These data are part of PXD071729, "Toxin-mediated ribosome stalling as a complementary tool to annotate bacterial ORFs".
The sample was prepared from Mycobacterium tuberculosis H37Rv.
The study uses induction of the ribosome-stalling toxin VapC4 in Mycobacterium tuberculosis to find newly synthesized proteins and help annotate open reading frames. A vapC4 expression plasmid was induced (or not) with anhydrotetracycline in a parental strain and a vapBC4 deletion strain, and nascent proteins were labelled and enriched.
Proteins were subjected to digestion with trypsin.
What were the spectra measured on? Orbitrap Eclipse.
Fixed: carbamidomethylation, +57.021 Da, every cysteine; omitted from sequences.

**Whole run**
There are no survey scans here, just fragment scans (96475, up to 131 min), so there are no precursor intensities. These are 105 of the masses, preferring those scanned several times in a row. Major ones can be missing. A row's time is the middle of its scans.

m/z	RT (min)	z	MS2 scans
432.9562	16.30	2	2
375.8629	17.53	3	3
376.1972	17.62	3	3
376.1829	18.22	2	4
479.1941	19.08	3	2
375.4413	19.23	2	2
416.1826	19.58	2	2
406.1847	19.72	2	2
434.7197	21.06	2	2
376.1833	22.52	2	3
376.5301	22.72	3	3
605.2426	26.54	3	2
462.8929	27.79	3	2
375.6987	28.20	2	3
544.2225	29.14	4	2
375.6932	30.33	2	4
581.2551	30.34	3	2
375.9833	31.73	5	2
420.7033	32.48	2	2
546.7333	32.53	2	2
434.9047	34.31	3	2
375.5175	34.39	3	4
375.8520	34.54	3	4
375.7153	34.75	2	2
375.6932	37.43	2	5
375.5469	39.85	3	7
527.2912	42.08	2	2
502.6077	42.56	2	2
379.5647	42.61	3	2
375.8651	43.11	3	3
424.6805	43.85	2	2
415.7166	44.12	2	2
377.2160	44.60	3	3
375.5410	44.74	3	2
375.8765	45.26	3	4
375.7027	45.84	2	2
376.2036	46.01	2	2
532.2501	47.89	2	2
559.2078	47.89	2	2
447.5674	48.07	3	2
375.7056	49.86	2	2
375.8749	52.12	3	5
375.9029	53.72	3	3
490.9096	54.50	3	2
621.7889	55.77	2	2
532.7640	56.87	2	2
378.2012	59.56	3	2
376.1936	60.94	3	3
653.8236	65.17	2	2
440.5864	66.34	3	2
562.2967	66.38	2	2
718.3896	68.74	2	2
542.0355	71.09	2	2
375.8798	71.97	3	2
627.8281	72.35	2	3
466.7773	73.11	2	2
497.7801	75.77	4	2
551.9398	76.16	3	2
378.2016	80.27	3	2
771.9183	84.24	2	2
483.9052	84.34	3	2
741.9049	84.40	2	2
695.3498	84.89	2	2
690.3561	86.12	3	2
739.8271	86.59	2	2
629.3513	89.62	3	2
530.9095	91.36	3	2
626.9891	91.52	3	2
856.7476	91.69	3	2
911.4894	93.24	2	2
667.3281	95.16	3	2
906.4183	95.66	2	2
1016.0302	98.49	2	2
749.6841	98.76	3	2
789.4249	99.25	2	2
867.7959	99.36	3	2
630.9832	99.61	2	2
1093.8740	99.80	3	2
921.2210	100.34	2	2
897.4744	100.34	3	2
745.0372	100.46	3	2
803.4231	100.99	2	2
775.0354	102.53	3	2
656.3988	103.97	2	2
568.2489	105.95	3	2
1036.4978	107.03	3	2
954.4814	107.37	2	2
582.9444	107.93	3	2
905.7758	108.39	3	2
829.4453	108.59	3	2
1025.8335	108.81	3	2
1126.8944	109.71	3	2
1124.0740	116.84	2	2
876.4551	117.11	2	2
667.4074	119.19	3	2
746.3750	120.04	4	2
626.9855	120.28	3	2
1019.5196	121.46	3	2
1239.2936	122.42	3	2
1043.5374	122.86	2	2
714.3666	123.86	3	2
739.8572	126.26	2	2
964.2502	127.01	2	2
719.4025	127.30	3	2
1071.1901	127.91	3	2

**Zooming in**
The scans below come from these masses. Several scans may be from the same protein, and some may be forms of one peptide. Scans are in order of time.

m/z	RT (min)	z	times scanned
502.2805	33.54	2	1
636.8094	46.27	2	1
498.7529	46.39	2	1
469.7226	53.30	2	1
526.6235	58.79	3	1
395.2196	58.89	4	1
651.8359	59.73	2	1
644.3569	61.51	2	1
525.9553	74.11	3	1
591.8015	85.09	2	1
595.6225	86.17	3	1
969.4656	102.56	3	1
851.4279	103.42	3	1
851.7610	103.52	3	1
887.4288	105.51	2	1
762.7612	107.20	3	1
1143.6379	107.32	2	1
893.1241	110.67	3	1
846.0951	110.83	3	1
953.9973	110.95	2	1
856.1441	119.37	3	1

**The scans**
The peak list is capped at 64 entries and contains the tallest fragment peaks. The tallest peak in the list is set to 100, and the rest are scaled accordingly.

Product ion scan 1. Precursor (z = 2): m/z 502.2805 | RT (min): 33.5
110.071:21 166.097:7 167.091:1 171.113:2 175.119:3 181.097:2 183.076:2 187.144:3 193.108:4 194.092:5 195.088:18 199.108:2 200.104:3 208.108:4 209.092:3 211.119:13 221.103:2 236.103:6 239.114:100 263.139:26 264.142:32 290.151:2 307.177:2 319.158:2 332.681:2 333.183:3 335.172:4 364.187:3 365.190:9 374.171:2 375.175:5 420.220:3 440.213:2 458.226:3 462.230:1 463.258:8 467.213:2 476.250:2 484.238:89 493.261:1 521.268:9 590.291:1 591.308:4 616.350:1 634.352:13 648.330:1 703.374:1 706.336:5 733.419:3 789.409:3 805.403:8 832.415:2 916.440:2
Fragment ions: nothing assigned
Likeliest peptide: no peptide assigned

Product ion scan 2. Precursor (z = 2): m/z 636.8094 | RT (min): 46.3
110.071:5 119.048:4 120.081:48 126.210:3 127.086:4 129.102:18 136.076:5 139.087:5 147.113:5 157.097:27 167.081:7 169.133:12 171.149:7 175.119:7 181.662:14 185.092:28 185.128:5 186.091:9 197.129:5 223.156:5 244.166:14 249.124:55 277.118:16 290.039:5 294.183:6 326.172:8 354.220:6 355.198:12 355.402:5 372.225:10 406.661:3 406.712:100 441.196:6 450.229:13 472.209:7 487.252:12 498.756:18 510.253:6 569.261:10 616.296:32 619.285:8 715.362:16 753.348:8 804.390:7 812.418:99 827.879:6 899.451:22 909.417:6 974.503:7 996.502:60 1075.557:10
Fragment ions:
147.113  y1 +K
244.166  y2 +P
372.225  y3 +Q
487.252  y4 +D
616.296  y5 +E
715.362  y6 +V
812.418  y7 +P
406.712  y7(2+)
899.451  y8 +S
450.229  y8(2+)
996.502  y9 +P
498.756  y9(2+)
277.118  b2 +FE
129.102  y1-18
355.198  y3-17
249.124  a2
157.097  internal PS-28
167.081  internal PS-18
169.133  internal PV-28
185.092  internal PS
197.129  internal PV
326.172  internal PVE
441.196  internal PVED
472.209  internal VEDQ
569.261  internal PVEDQ
120.081  imm. F
Likeliest peptide: FEPSPVEDQPK
ID confidence: 0.99
Protein: Uncharacterized protein Rv1488 (Rv1488, P9WPR9)

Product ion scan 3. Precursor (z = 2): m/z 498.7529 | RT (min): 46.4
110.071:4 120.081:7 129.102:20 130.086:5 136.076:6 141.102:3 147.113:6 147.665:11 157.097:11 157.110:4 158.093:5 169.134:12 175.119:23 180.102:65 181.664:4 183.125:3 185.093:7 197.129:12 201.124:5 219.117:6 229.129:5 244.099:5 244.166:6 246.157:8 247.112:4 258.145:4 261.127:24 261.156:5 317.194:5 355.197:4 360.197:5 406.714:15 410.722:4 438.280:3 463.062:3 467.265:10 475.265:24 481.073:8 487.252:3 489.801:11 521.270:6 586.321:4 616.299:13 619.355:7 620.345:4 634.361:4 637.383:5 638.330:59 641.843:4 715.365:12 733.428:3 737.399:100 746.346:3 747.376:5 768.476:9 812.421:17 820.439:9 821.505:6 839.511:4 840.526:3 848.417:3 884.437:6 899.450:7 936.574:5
Compared with scan 2, the neutral mass is about 276.11 Da lighter. Recurring here: scan 2's y1, y2, y4, y5, y6, y7, y7(2+) and y8.
Fragment ions:
147.113  y1 +K
244.166  y2 +P
487.252  y4 +DQ
616.299  y5 +E
715.365  y6 +V
812.421  y7 +P
406.714  y7(2+)
899.450  y8 +S
185.093  b2 +PS
129.102  y1-18
130.086  y1-17
355.197  y3-17
157.097  a2
Likeliest peptide: PSPVEDQPK
ID confidence: 0.99
Protein: Uncharacterized protein Rv1488 (Rv1488, P9WPR9)

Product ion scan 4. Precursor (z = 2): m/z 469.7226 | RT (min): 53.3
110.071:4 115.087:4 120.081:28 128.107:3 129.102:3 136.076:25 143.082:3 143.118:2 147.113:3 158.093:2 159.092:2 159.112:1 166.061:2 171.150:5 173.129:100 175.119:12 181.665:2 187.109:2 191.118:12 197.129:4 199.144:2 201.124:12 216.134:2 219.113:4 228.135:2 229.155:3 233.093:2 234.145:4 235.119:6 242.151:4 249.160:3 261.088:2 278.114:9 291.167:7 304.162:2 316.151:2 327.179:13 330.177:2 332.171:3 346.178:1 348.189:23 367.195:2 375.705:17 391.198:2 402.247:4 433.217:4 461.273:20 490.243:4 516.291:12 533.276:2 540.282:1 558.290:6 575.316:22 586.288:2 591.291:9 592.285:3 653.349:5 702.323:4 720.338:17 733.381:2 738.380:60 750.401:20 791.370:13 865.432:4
Fragment ions:
175.119  y1 +R
304.162  y2 +E
490.243  y3 +W
591.291  y4 +T
720.338  y5 +E
791.370  y6 +A
219.113  b2 +FA
158.093  y1-17
702.323  y5-18
191.118  a2
120.081  imm. F
159.092  imm. W
Likeliest peptide: FAETWER
ID confidence: 0.99
Protein: Helix-turn-helix domain-containing protein (Rv2516c, I6YDM0)
Probable co-eluting peptide: SLYNLGGSK, 2+, precursor 469.75. Ions: y1 147.113, b2 201.124, y2 234.145, y3 291.167, y4 348.189, y5 461.273, y6 575.316, y7 738.380

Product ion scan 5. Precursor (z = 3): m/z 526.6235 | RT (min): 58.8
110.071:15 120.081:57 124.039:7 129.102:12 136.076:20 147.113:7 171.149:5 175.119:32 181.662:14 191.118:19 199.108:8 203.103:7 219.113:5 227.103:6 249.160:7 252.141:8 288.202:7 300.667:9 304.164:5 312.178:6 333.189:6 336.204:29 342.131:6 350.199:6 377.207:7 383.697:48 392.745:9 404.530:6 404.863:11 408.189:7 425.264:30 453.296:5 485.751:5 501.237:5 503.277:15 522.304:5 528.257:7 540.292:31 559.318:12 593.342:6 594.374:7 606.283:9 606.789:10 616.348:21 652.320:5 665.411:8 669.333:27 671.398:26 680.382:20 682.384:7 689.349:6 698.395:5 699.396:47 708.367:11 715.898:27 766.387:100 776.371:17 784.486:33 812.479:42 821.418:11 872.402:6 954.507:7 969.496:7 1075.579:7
Fragment ions:
175.119  y1 +R
312.178  y2 +H
425.264  y3 +I
540.292  y4 +D
669.333  y5 +E
766.387  y6 +P
383.697  y6(2+)
616.348  y10(2+)
680.382  y11(2+) +Q
715.898  y12(2+) +A
219.113  b2 +FA
503.277  b4 +QR
252.141  b4(2+)
300.667  b5(2+) +P
699.396  b6 +V
350.199  b6(2+)
812.479  b7 +L
191.118  a2
671.398  a6
784.486  a7
199.108  internal PE-28
227.103  internal PE
342.131  internal PED
110.071  imm. H
120.081  imm. F
Likeliest peptide: FAQRPVLPEDIHR
ID confidence: 0.99
Protein: Holo-[acyl-carrier-protein] synthase (acpS, P9WQD3)

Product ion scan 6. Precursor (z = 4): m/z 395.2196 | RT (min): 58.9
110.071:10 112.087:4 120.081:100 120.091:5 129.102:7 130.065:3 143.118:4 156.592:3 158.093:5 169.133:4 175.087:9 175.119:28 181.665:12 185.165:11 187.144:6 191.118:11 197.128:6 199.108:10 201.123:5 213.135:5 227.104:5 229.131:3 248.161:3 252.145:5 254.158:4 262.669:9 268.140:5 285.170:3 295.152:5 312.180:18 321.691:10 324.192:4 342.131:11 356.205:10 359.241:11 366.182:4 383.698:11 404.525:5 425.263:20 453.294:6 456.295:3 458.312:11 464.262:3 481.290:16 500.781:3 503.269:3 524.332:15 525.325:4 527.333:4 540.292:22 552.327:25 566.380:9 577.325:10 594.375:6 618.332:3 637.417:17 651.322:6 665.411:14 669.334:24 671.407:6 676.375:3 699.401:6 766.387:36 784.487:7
Same neutral mass as scan 5, at another charge and at about the same time. Recurring here: scan 5's b6, y1, y2, y3, y4, y5, y6 and y6(2+).
Fragment ions:
175.119  y1 +R
312.180  y2 +H
156.592  y2(2+)
425.263  y3 +I
213.135  y3(2+)
540.292  y4 +D
669.334  y5 +E
766.387  y6 +P
383.698  y6(2+)
503.269  b4
699.401  b6 +PV
158.093  y1-17
295.152  y2-17
651.322  y5-18
191.118  a2
169.133  internal PV-28
197.128  internal PV
199.108  internal PE-28
227.104  internal PE
285.170  internal QR
342.131  internal PED
356.205  internal AQR
481.290  internal QRPV
110.071  imm. H
112.087  imm. R-17
120.081  imm. F
Likeliest peptide: FAQRPVLPEDIHR
ID confidence: 0.99
Protein: Holo-[acyl-carrier-protein] synthase (acpS, P9WQD3)

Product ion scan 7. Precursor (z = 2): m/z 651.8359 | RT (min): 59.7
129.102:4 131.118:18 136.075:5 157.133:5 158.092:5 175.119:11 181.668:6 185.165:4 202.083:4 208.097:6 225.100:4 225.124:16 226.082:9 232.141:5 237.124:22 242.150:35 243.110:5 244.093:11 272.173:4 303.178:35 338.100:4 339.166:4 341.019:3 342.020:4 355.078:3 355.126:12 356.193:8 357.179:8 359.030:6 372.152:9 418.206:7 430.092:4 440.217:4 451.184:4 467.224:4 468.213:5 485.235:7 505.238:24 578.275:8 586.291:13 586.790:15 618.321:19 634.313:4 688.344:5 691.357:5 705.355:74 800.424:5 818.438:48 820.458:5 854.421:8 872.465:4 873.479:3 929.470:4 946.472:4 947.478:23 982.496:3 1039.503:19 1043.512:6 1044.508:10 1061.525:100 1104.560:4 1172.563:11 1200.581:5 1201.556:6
Fragment ions:
175.119  y1 +R
232.141  y2 +G
303.178  y3 +A
418.206  y4 +D
505.238  y5 +S
618.321  y6 +L
705.355  y7 +S
818.438  y8 +L
947.478  y9 +E
1061.525  y10 +N
242.150  b2 +IQ
356.193  b3 +N
485.235  b4 +E
158.092  y1-17
800.424  y8-18
929.470  y9-18
1043.512  y10-18
1172.563  y11-17
586.291  y11-18(2+)
225.124  b2-17
339.166  b3-17
467.224  b4-18
468.213  b4-17
226.082  internal NE-18
243.110  internal QN
244.093  internal NE
357.179  internal NEL
372.152  internal QNE
586.790  y11-18(2+) 13C
Likeliest peptide: IQNELSLSDAGR
ID confidence: 0.99
Protein: Uncharacterized MFS-type transporter EfpA (efpA, P9WJY5)
Probable co-eluting peptide: TYGGAYIAMNSR, 2+, precursor 652.31. Ions: y5 578.275, y6 691.357, y7 854.421, y10 1039.503

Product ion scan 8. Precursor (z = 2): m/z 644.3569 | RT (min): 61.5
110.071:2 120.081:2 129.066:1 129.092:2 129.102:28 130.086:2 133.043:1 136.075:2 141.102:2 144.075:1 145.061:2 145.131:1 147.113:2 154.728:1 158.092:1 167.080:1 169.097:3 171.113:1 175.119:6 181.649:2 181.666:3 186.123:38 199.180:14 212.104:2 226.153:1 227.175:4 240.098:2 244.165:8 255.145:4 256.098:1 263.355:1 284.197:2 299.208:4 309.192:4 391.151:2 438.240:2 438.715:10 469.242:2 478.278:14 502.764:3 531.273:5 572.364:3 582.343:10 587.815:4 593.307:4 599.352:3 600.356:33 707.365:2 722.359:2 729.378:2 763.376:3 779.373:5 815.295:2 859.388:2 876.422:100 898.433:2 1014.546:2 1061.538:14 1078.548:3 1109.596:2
Fragment ions:
175.119  y1 +R
478.278  y4 +GVF
593.307  y5 +D
779.373  y7 +GE
876.422  y8 +P
438.715  y8(2+)
502.764  y9(2+) +K
1061.538  y10 +G
531.273  y10(2+)
587.815  y11(2+) +L
227.175  b2 +LL
284.197  b3 +G
158.092  y1-17
859.388  y8-17
199.180  a2
171.113  internal LG
186.123  internal GK
226.153  internal KP
299.208  internal LGK
120.081  imm. F
Likeliest peptide: LLGKPGEDGVFR
ID confidence: 0.99
Protein: Uncharacterized protein Rv1488 (Rv1488, P9WPR9)

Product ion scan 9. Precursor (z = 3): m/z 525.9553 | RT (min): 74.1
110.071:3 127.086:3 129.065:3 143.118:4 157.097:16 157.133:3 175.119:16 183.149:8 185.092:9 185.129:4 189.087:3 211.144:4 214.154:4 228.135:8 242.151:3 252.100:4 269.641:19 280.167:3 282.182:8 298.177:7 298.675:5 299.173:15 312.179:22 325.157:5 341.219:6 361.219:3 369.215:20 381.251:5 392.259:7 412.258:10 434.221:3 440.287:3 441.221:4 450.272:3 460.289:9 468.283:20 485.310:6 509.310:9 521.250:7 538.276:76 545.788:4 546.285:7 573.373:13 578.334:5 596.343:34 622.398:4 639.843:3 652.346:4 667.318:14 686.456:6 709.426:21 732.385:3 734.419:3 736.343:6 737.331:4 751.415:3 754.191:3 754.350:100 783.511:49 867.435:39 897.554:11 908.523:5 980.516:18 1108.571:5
Fragment ions:
175.119  y1 +R
312.179  y2 +H
441.221  y3 +E
538.276  y4 +P
269.641  y4(2+)
667.318  y5 +E
754.350  y6 +S
867.435  y7 +I
434.221  y7(2+)
980.516  y8 +I
1108.571  y9 +Q
639.843  y11(2+) +AV
185.092  b2 +SP
298.177  b3 +I
369.215  b4 +A
468.283  b5 +V
596.343  b6 +Q
709.426  b7 +I
521.250  y4-17
325.157  y5-18(2+)
736.343  y6-18
545.788  y9-18(2+)
546.285  y9-17(2+)
280.167  b3-18
450.272  b5-18
578.334  b6-18
157.097  a2
341.219  a4
440.287  a5
157.133  internal IA-28
183.149  internal PI-28
185.129  internal IA
211.144  internal PI
214.154  internal QI-28
228.135  internal VQ
242.151  internal QI
282.182  internal PIA
299.173  internal AVQ
381.251  internal PIAV
412.258  internal IAVQ
509.310  internal PIAVQ
622.398  internal PIAVQI
110.071  imm. H
Likeliest peptide: SPIAVQIISEPEHR
ID confidence: 0.98
Protein: Helix-turn-helix domain-containing protein (Rv2516c, I6YDM0)

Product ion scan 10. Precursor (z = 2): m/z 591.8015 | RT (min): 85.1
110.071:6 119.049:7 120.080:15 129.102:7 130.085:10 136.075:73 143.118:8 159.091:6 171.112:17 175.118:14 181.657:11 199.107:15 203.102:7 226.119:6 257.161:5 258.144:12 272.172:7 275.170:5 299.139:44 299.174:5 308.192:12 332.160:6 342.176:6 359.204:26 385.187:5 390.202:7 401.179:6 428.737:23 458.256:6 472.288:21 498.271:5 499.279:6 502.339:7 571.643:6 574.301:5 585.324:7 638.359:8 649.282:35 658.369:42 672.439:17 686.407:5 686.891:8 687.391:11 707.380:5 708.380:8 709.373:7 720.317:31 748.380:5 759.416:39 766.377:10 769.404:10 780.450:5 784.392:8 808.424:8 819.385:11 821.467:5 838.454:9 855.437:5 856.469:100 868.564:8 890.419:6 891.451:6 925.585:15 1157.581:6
Fragment ions:
175.118  y1 +R
359.204  y3 +PS
472.288  y4 +L
658.369  y5 +W
759.416  y6 +T
856.469  y7 +P
428.737  y7(2+)
342.176  y3-17
838.454  y7-18
299.139  a2
171.112  internal PT-28
199.107  internal PT
385.187  internal PTW
498.271  internal PTWL
136.075  imm. Y
159.091  imm. W
Likeliest peptide: YYPTWLPSR
ID confidence: 0.99
Protein: Uncharacterized MFS-type transporter EfpA (efpA, P9WJY5)
Probable co-eluting peptide: TTFTYVAVAVAGSDDQK, 3+, precursor 591.63. Ions: b2 203.102, y2 275.170, y3 390.202, y6 649.282, y7 720.317, b7 784.392, y8 819.385, y9 890.419

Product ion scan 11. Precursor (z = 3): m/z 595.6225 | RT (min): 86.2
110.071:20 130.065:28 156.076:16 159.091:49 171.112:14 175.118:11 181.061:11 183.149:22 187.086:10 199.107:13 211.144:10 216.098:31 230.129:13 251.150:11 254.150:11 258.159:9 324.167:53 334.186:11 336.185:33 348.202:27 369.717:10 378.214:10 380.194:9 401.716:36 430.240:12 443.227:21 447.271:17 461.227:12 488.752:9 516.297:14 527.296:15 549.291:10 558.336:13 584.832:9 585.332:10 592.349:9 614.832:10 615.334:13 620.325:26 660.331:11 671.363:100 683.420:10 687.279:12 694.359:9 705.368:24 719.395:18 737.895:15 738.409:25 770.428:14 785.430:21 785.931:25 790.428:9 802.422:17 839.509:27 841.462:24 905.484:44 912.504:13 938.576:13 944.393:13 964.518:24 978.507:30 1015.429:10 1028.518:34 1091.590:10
Fragment ions:
156.076  y1 +H
324.167  y3 +PA
461.227  y4 +H
671.363  y6 +PL
336.185  y6(2+)
770.428  y7 +V
841.462  y8 +A
912.504  y9 +A
687.279  b6
944.393  b8 +WA
1015.429  b9 +A
230.129  a2
348.202  internal PLH
447.271  internal VPLH
516.297  internal PLHPA
110.071  imm. H
159.091  imm. W
Likeliest peptide: WAGQDEWAAVPLHPAH
ID confidence: 0.99
Protein: Helix-turn-helix domain-containing protein (Rv2516c, I6YDM0)
Probable co-eluting peptide: TPLPVHLPEPM(+15.99)AAQLR, 3+, precursor 595.99. Ions: y1 175.118, b2 199.107, y5 558.336, y6 705.368, y7 802.422, y9 1028.518

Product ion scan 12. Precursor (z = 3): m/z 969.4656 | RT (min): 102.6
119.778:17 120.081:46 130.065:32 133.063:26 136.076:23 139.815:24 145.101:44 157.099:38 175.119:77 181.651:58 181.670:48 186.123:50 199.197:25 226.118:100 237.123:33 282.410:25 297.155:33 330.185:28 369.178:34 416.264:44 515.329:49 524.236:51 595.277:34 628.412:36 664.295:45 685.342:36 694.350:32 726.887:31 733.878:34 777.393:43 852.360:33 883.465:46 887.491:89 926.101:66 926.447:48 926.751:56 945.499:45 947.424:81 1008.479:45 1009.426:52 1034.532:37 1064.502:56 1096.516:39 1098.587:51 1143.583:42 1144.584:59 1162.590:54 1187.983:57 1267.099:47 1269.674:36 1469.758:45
Fragment ions: nothing assigned
Likeliest peptide: no reliable match

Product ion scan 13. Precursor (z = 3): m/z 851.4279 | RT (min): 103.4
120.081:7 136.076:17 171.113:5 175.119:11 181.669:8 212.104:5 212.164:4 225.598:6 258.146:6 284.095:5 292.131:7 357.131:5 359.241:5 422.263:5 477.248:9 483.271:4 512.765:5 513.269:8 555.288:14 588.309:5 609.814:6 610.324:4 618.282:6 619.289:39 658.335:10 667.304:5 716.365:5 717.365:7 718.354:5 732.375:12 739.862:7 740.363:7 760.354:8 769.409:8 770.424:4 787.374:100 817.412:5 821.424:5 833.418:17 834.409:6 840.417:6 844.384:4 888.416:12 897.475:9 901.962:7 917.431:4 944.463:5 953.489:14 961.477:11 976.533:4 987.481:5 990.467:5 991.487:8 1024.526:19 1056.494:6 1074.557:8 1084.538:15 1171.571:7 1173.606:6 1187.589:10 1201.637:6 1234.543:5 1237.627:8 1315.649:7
Fragment ions:
175.119  y1 +R
619.289  y5
732.375  y6 +L
833.418  y7 +T
961.477  y8 +Q
1074.557  y9 +L
1237.627  y10 +Y
483.271  b5
953.489  b9
477.248  b9(2+)
1024.526  b10 +A
512.765  b10(2+)
1187.589  b11 +Y
1315.649  b12 +Q
658.335  b12(2+)
739.862  b13(2+) +Y
555.288  y5-64
897.475  y8-64
944.463  y8-17
901.962  b16-18(2+)
136.076  imm. Y
740.363  b13(2+) 13C
Likeliest peptide: AGRPTPEMLAYQYLQTLPEM(+15.99)AR
ID confidence: 0.99
Protein: Uncharacterized protein Rv1488 (Rv1488, P9WPR9)

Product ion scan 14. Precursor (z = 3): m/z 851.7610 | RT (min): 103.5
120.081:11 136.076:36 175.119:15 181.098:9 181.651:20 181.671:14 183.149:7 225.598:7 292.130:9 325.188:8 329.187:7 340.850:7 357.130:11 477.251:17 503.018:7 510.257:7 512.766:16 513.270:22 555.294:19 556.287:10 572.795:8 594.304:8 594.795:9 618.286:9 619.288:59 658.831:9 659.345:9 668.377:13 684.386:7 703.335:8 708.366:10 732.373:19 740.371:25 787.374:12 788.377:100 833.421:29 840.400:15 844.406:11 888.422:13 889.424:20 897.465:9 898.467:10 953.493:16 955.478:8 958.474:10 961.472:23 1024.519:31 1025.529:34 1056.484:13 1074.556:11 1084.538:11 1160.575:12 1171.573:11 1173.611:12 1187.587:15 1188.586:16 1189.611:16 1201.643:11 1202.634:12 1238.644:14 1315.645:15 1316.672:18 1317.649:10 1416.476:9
Fragment ions:
175.119  y1 +R
619.288  y5
732.373  y6 +L
833.421  y7 +T
961.472  y8 +Q
1074.556  y9 +L
840.400  b8
953.493  b9 +L
477.251  b9(2+)
1024.519  b10 +A
512.766  b10(2+)
1187.587  b11 +Y
594.304  b11(2+)
1315.645  b12 +Q
668.377  y6-64
958.474  b17-18(2+)
136.076  imm. Y
513.270  b10(2+) 13C
1025.529  b10 13C
1188.586  b11 13C
Likeliest peptide: AGRPTPEMLAYQYLQTLPEM(+15.99)AR at M+1
ID confidence: 0.98
Protein: Uncharacterized protein Rv1488 (Rv1488, P9WPR9)

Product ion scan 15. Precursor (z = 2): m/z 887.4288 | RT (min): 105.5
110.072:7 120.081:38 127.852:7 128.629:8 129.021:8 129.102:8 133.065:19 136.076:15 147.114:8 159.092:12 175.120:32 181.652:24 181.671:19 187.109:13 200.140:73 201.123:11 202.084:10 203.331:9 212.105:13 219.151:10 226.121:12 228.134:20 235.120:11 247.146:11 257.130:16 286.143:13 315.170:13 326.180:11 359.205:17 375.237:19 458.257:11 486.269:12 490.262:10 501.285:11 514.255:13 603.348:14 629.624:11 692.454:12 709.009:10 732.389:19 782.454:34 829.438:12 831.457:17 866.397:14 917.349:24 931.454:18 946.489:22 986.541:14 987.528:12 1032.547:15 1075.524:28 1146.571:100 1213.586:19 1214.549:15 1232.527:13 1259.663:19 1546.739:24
Fragment ions:
175.120  y1 +R
375.237  y3 +LS
490.262  y4 +D
603.348  y5 +I
732.389  y6 +E
831.457  y7 +V
946.489  y8 +D
1075.524  y9 +E
1146.571  y10 +A
1259.663  y11 +I
1546.739  y14 +GDD
228.134  b2 +NI
200.140  a2
286.143  internal IGD
Likeliest peptide: NIGDDIAEDVEIDLSR
ID confidence: 0.99
Protein: Helix-turn-helix domain-containing protein (Rv2516c, I6YDM0)

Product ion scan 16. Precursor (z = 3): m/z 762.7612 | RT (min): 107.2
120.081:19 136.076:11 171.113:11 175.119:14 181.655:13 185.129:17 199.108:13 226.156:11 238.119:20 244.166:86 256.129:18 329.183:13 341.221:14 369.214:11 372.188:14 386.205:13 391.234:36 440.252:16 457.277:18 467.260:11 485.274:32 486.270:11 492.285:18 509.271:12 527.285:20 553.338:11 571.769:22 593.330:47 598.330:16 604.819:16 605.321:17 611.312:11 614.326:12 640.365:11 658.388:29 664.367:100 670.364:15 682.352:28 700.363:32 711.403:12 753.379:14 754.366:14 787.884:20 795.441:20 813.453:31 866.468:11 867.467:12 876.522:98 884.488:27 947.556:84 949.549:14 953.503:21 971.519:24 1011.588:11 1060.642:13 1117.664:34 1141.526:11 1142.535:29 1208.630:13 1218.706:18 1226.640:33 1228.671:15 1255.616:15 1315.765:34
Fragment ions:
244.166  y2 +PK
391.234  y3 +F
492.285  y4 +T
593.330  y5 +T
664.367  y6 +A
876.522  y8 +LV
947.556  y9 +A
1060.642  y10 +L
1117.664  y11 +G
1218.706  y12 +T
1315.765  y13 +P
658.388  y13(2+)
329.183  b3 +LSQ
386.205  b4 +G
485.274  b5 +V
700.363  b8 +GSA
813.453  b9 +I
884.488  b10 +A
971.519  b11 +S
1226.640  b14 +PTG
226.156  y2-18
467.260  b5-18
611.312  b7-18
682.352  b8-18
795.441  b9-18
866.468  b10-18
867.467  b10-17
953.503  b11-18
1208.630  b14-18
457.277  a5
171.113  internal GL
185.129  internal AI
199.108  internal PT
238.119  internal ASP-18
256.129  internal ASP
369.214  internal IASP
372.188  internal SQGV
440.252  internal PTGLA
553.338  internal PTGLAL
120.081  imm. F
Likeliest peptide: LSQGVGSAIASPTGLALVATTFPK
ID confidence: 0.99
Protein: Uncharacterized MFS-type transporter EfpA (efpA, P9WJY5)

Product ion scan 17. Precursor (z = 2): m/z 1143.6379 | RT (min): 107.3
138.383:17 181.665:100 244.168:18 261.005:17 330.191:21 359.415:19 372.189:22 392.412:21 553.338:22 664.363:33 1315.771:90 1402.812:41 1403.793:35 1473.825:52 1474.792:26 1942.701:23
Same neutral mass as scan 16, in a different charge state and at about the same time. The peaks in common include that scan's y2, y6 and y13.
Fragment ions:
244.168  y2 +PK
664.363  y6
1315.771  y13
1402.812  y14 +S
1473.825  y15 +A
372.189  internal SQGV
553.338  internal PTGLAL
Likeliest peptide: LSQGVGSAIASPTGLALVATTFPK
ID confidence: 0.60
Protein: Uncharacterized MFS-type transporter EfpA (efpA, P9WJY5), if the peptide is right

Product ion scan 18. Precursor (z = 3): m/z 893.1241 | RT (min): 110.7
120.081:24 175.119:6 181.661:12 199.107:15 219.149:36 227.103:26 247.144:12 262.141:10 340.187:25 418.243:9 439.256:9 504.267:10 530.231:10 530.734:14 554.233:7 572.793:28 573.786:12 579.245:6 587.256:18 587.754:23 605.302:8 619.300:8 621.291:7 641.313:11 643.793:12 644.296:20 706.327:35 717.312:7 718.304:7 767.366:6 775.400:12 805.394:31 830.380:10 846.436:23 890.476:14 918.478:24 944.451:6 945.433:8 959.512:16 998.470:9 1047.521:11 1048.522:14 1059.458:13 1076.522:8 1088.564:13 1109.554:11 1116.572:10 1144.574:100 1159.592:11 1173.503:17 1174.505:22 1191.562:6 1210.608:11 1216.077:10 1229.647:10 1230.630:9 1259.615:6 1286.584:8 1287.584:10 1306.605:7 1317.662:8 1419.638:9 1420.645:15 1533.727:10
Fragment ions:
175.119  y1 +R
418.243  y4 +GVS
775.400  y7 +DEL
846.436  y8 +A
959.512  y9 +I
1088.564  y10 +E
1159.592  y11 +A
1230.630  y12 +A
1317.662  y13 +S
890.476  b8
1116.572  b10 +PE
1229.647  b11 +L
120.081  imm. F
Likeliest peptide: LRAEAFTTPELMSAAEIADELGVSR
ID confidence: 0.99
Protein: Helix-turn-helix domain-containing protein (Rv2516c, I6YDM0)
Probable co-eluting peptide: VFPGDHFYLNDNLPELVSDIEDK, 3+, precursor 892.77. Ions: b2 247.144, y2 262.141, y4 504.267, y6 706.327, y7 805.394, y8 918.478, y9 1047.521, b9 1076.522, y10 1144.574, b12 1419.638

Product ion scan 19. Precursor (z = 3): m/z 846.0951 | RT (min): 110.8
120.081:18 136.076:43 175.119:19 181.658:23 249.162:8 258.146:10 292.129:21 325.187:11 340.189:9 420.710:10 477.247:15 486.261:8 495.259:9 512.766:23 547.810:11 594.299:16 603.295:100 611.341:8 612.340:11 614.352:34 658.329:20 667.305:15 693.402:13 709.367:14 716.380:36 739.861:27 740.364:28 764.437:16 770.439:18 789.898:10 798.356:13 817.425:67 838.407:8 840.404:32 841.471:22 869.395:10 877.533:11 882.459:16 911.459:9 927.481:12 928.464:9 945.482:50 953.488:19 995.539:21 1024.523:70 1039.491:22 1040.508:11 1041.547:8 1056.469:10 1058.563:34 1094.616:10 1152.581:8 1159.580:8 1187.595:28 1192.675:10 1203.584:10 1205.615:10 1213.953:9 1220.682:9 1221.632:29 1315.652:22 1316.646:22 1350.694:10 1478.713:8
Relative to scan 13, the neutral mass is about 16.00 Da lighter. The peaks in common include scan 13's b9(2+), b10, b10(2+), b11, b12, b12(2+), b13(2+) and y1. Shifted by that mass: that scan's y5 to 603.295, y6 to 716.380, y7 to 817.425, y8 to 945.482, y9 to 1058.563.
Fragment ions:
175.119  y1 +R
603.295  y5
716.380  y6 +L
817.425  y7 +T
945.482  y8 +Q
1058.563  y9 +L
1221.632  y10 +Y
709.367  b7
840.404  b8 +M
420.710  b8(2+)
953.488  b9 +L
477.247  b9(2+)
1024.523  b10 +A
512.766  b10(2+)
1187.595  b11 +Y
594.299  b11(2+)
1315.652  b12 +Q
658.329  b12(2+)
1478.713  b13 +Y
739.861  b13(2+)
927.481  y8-18
928.464  y8-17
1041.547  y9-17
292.129  internal YQ
340.189  internal LPE
136.076  imm. Y
740.364  b13(2+) 13C
1316.646  b12 13C
Likeliest peptide: AGRPTPEMLAYQYLQTLPEMAR
ID confidence: 0.99
Protein: Uncharacterized protein Rv1488 (Rv1488, P9WPR9)

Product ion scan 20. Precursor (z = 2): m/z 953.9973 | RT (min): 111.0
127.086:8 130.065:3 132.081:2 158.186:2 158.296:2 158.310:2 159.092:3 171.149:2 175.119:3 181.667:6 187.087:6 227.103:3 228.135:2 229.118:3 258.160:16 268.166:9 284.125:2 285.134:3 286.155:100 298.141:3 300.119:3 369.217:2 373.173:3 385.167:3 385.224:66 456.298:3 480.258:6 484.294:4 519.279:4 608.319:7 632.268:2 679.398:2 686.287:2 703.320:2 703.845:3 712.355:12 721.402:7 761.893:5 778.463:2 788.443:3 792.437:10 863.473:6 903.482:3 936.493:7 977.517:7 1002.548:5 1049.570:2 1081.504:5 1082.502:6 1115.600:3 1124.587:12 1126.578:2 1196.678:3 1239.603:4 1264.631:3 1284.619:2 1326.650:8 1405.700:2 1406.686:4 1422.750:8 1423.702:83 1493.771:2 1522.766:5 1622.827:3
Fragment ions:
175.119  y1 +R
480.258  y4 +GFT
608.319  y5 +Q
721.402  y6 +L
792.437  y7 +A
863.473  y8 +A
977.517  y9 +N
1124.587  y10 +F
1239.603  y11 +D
1326.650  y12 +S
1423.702  y13 +P
712.355  y13(2+)
1522.766  y14 +V
761.893  y14(2+)
286.155  b2 +VW
385.224  b3 +V
484.294  b4 +V
1405.700  y13-18
1406.686  y13-17
703.845  y13-17(2+)
258.160  a2
456.298  a4
300.119  internal PSD
632.268  internal PSDFNA
159.092  imm. W
Likeliest peptide: VWVVPSDFNAALQGFTR
ID confidence: 0.99
Protein: Uncharacterized protein Rv1488 (Rv1488, P9WPR9)

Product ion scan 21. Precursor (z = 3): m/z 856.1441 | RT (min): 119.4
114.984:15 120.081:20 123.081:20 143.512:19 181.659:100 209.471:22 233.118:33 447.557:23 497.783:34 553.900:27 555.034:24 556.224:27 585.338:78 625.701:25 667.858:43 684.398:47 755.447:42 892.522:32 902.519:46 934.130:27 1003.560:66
Fragment ions:
585.338  y5
684.398  y6 +V
755.447  y7 +A
902.519  y8 +F
1003.560  y9 +T
892.522  b9
120.081  imm. F
Likeliest peptide: IPVASVDPITADATLVTFAVPEALR
ID confidence: 0.90
Protein: Possible electron transfer protein FdxB (fdxB, P71846)

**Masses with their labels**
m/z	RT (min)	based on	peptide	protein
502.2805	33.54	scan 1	unknown	-
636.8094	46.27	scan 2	FEPSPVEDQPK	Rv1488
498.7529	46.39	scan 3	PSPVEDQPK	Rv1488
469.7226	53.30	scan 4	FAETWER	Helix-turn-helix domain-containing protein (I6YDM0)
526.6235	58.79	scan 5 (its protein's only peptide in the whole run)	FAQRPVLPEDIHR	acpS (rests on one peptide)
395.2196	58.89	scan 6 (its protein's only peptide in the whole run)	FAQRPVLPEDIHR	acpS (rests on one peptide)
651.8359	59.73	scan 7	IQNELSLSDAGR	efpA
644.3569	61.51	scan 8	LLGKPGEDGVFR	Rv1488
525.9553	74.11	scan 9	SPIAVQIISEPEHR	Helix-turn-helix domain-containing protein (I6YDM0)
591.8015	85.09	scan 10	YYPTWLPSR	efpA
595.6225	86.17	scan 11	WAGQDEWAAVPLHPAH	Helix-turn-helix domain-containing protein (I6YDM0)
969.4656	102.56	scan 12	unknown	-
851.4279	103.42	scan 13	AGRPTPEMLAYQYLQTLPEM(+15.99)AR	Rv1488
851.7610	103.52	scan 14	AGRPTPEMLAYQYLQTLPEM(+15.99)AR at M+1	Rv1488
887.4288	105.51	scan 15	NIGDDIAEDVEIDLSR	Helix-turn-helix domain-containing protein (I6YDM0)
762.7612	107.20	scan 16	LSQGVGSAIASPTGLALVATTFPK	efpA
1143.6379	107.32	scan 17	LSQGVGSAIASPTGLALVATTFPK (uncertain)	efpA, if the peptide is right
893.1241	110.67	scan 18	LRAEAFTTPELMSAAEIADELGVSR	Helix-turn-helix domain-containing protein (I6YDM0)
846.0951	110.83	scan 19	AGRPTPEMLAYQYLQTLPEMAR	Rv1488
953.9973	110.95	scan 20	VWVVPSDFNAALQGFTR	Rv1488
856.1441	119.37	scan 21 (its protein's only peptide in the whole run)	IPVASVDPITADATLVTFAVPEALR	fdxB (rests on one peptide)

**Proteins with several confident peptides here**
- Scans 2, 3, 8, 13, 14, 19 and 20: 5 peptides of Uncharacterized protein Rv1488 (Rv1488, P9WPR9). These scans cover residues 266-287 and 293-332 of its 381 residues.
- Scans 4, 9, 11, 15 and 18: 5 peptides of Helix-turn-helix domain-containing protein (Rv2516c, I6YDM0). These scans cover residues 73-111, 144-150, 197-212 and 252-267 of its 267 residues.
- Scans 7, 10 and 16: 3 peptides of Uncharacterized MFS-type transporter EfpA (efpA, P9WJY5). These scans cover residues 41-49, 79-90 and 149-172 of its 530 residues. Scan 17 may belong here too.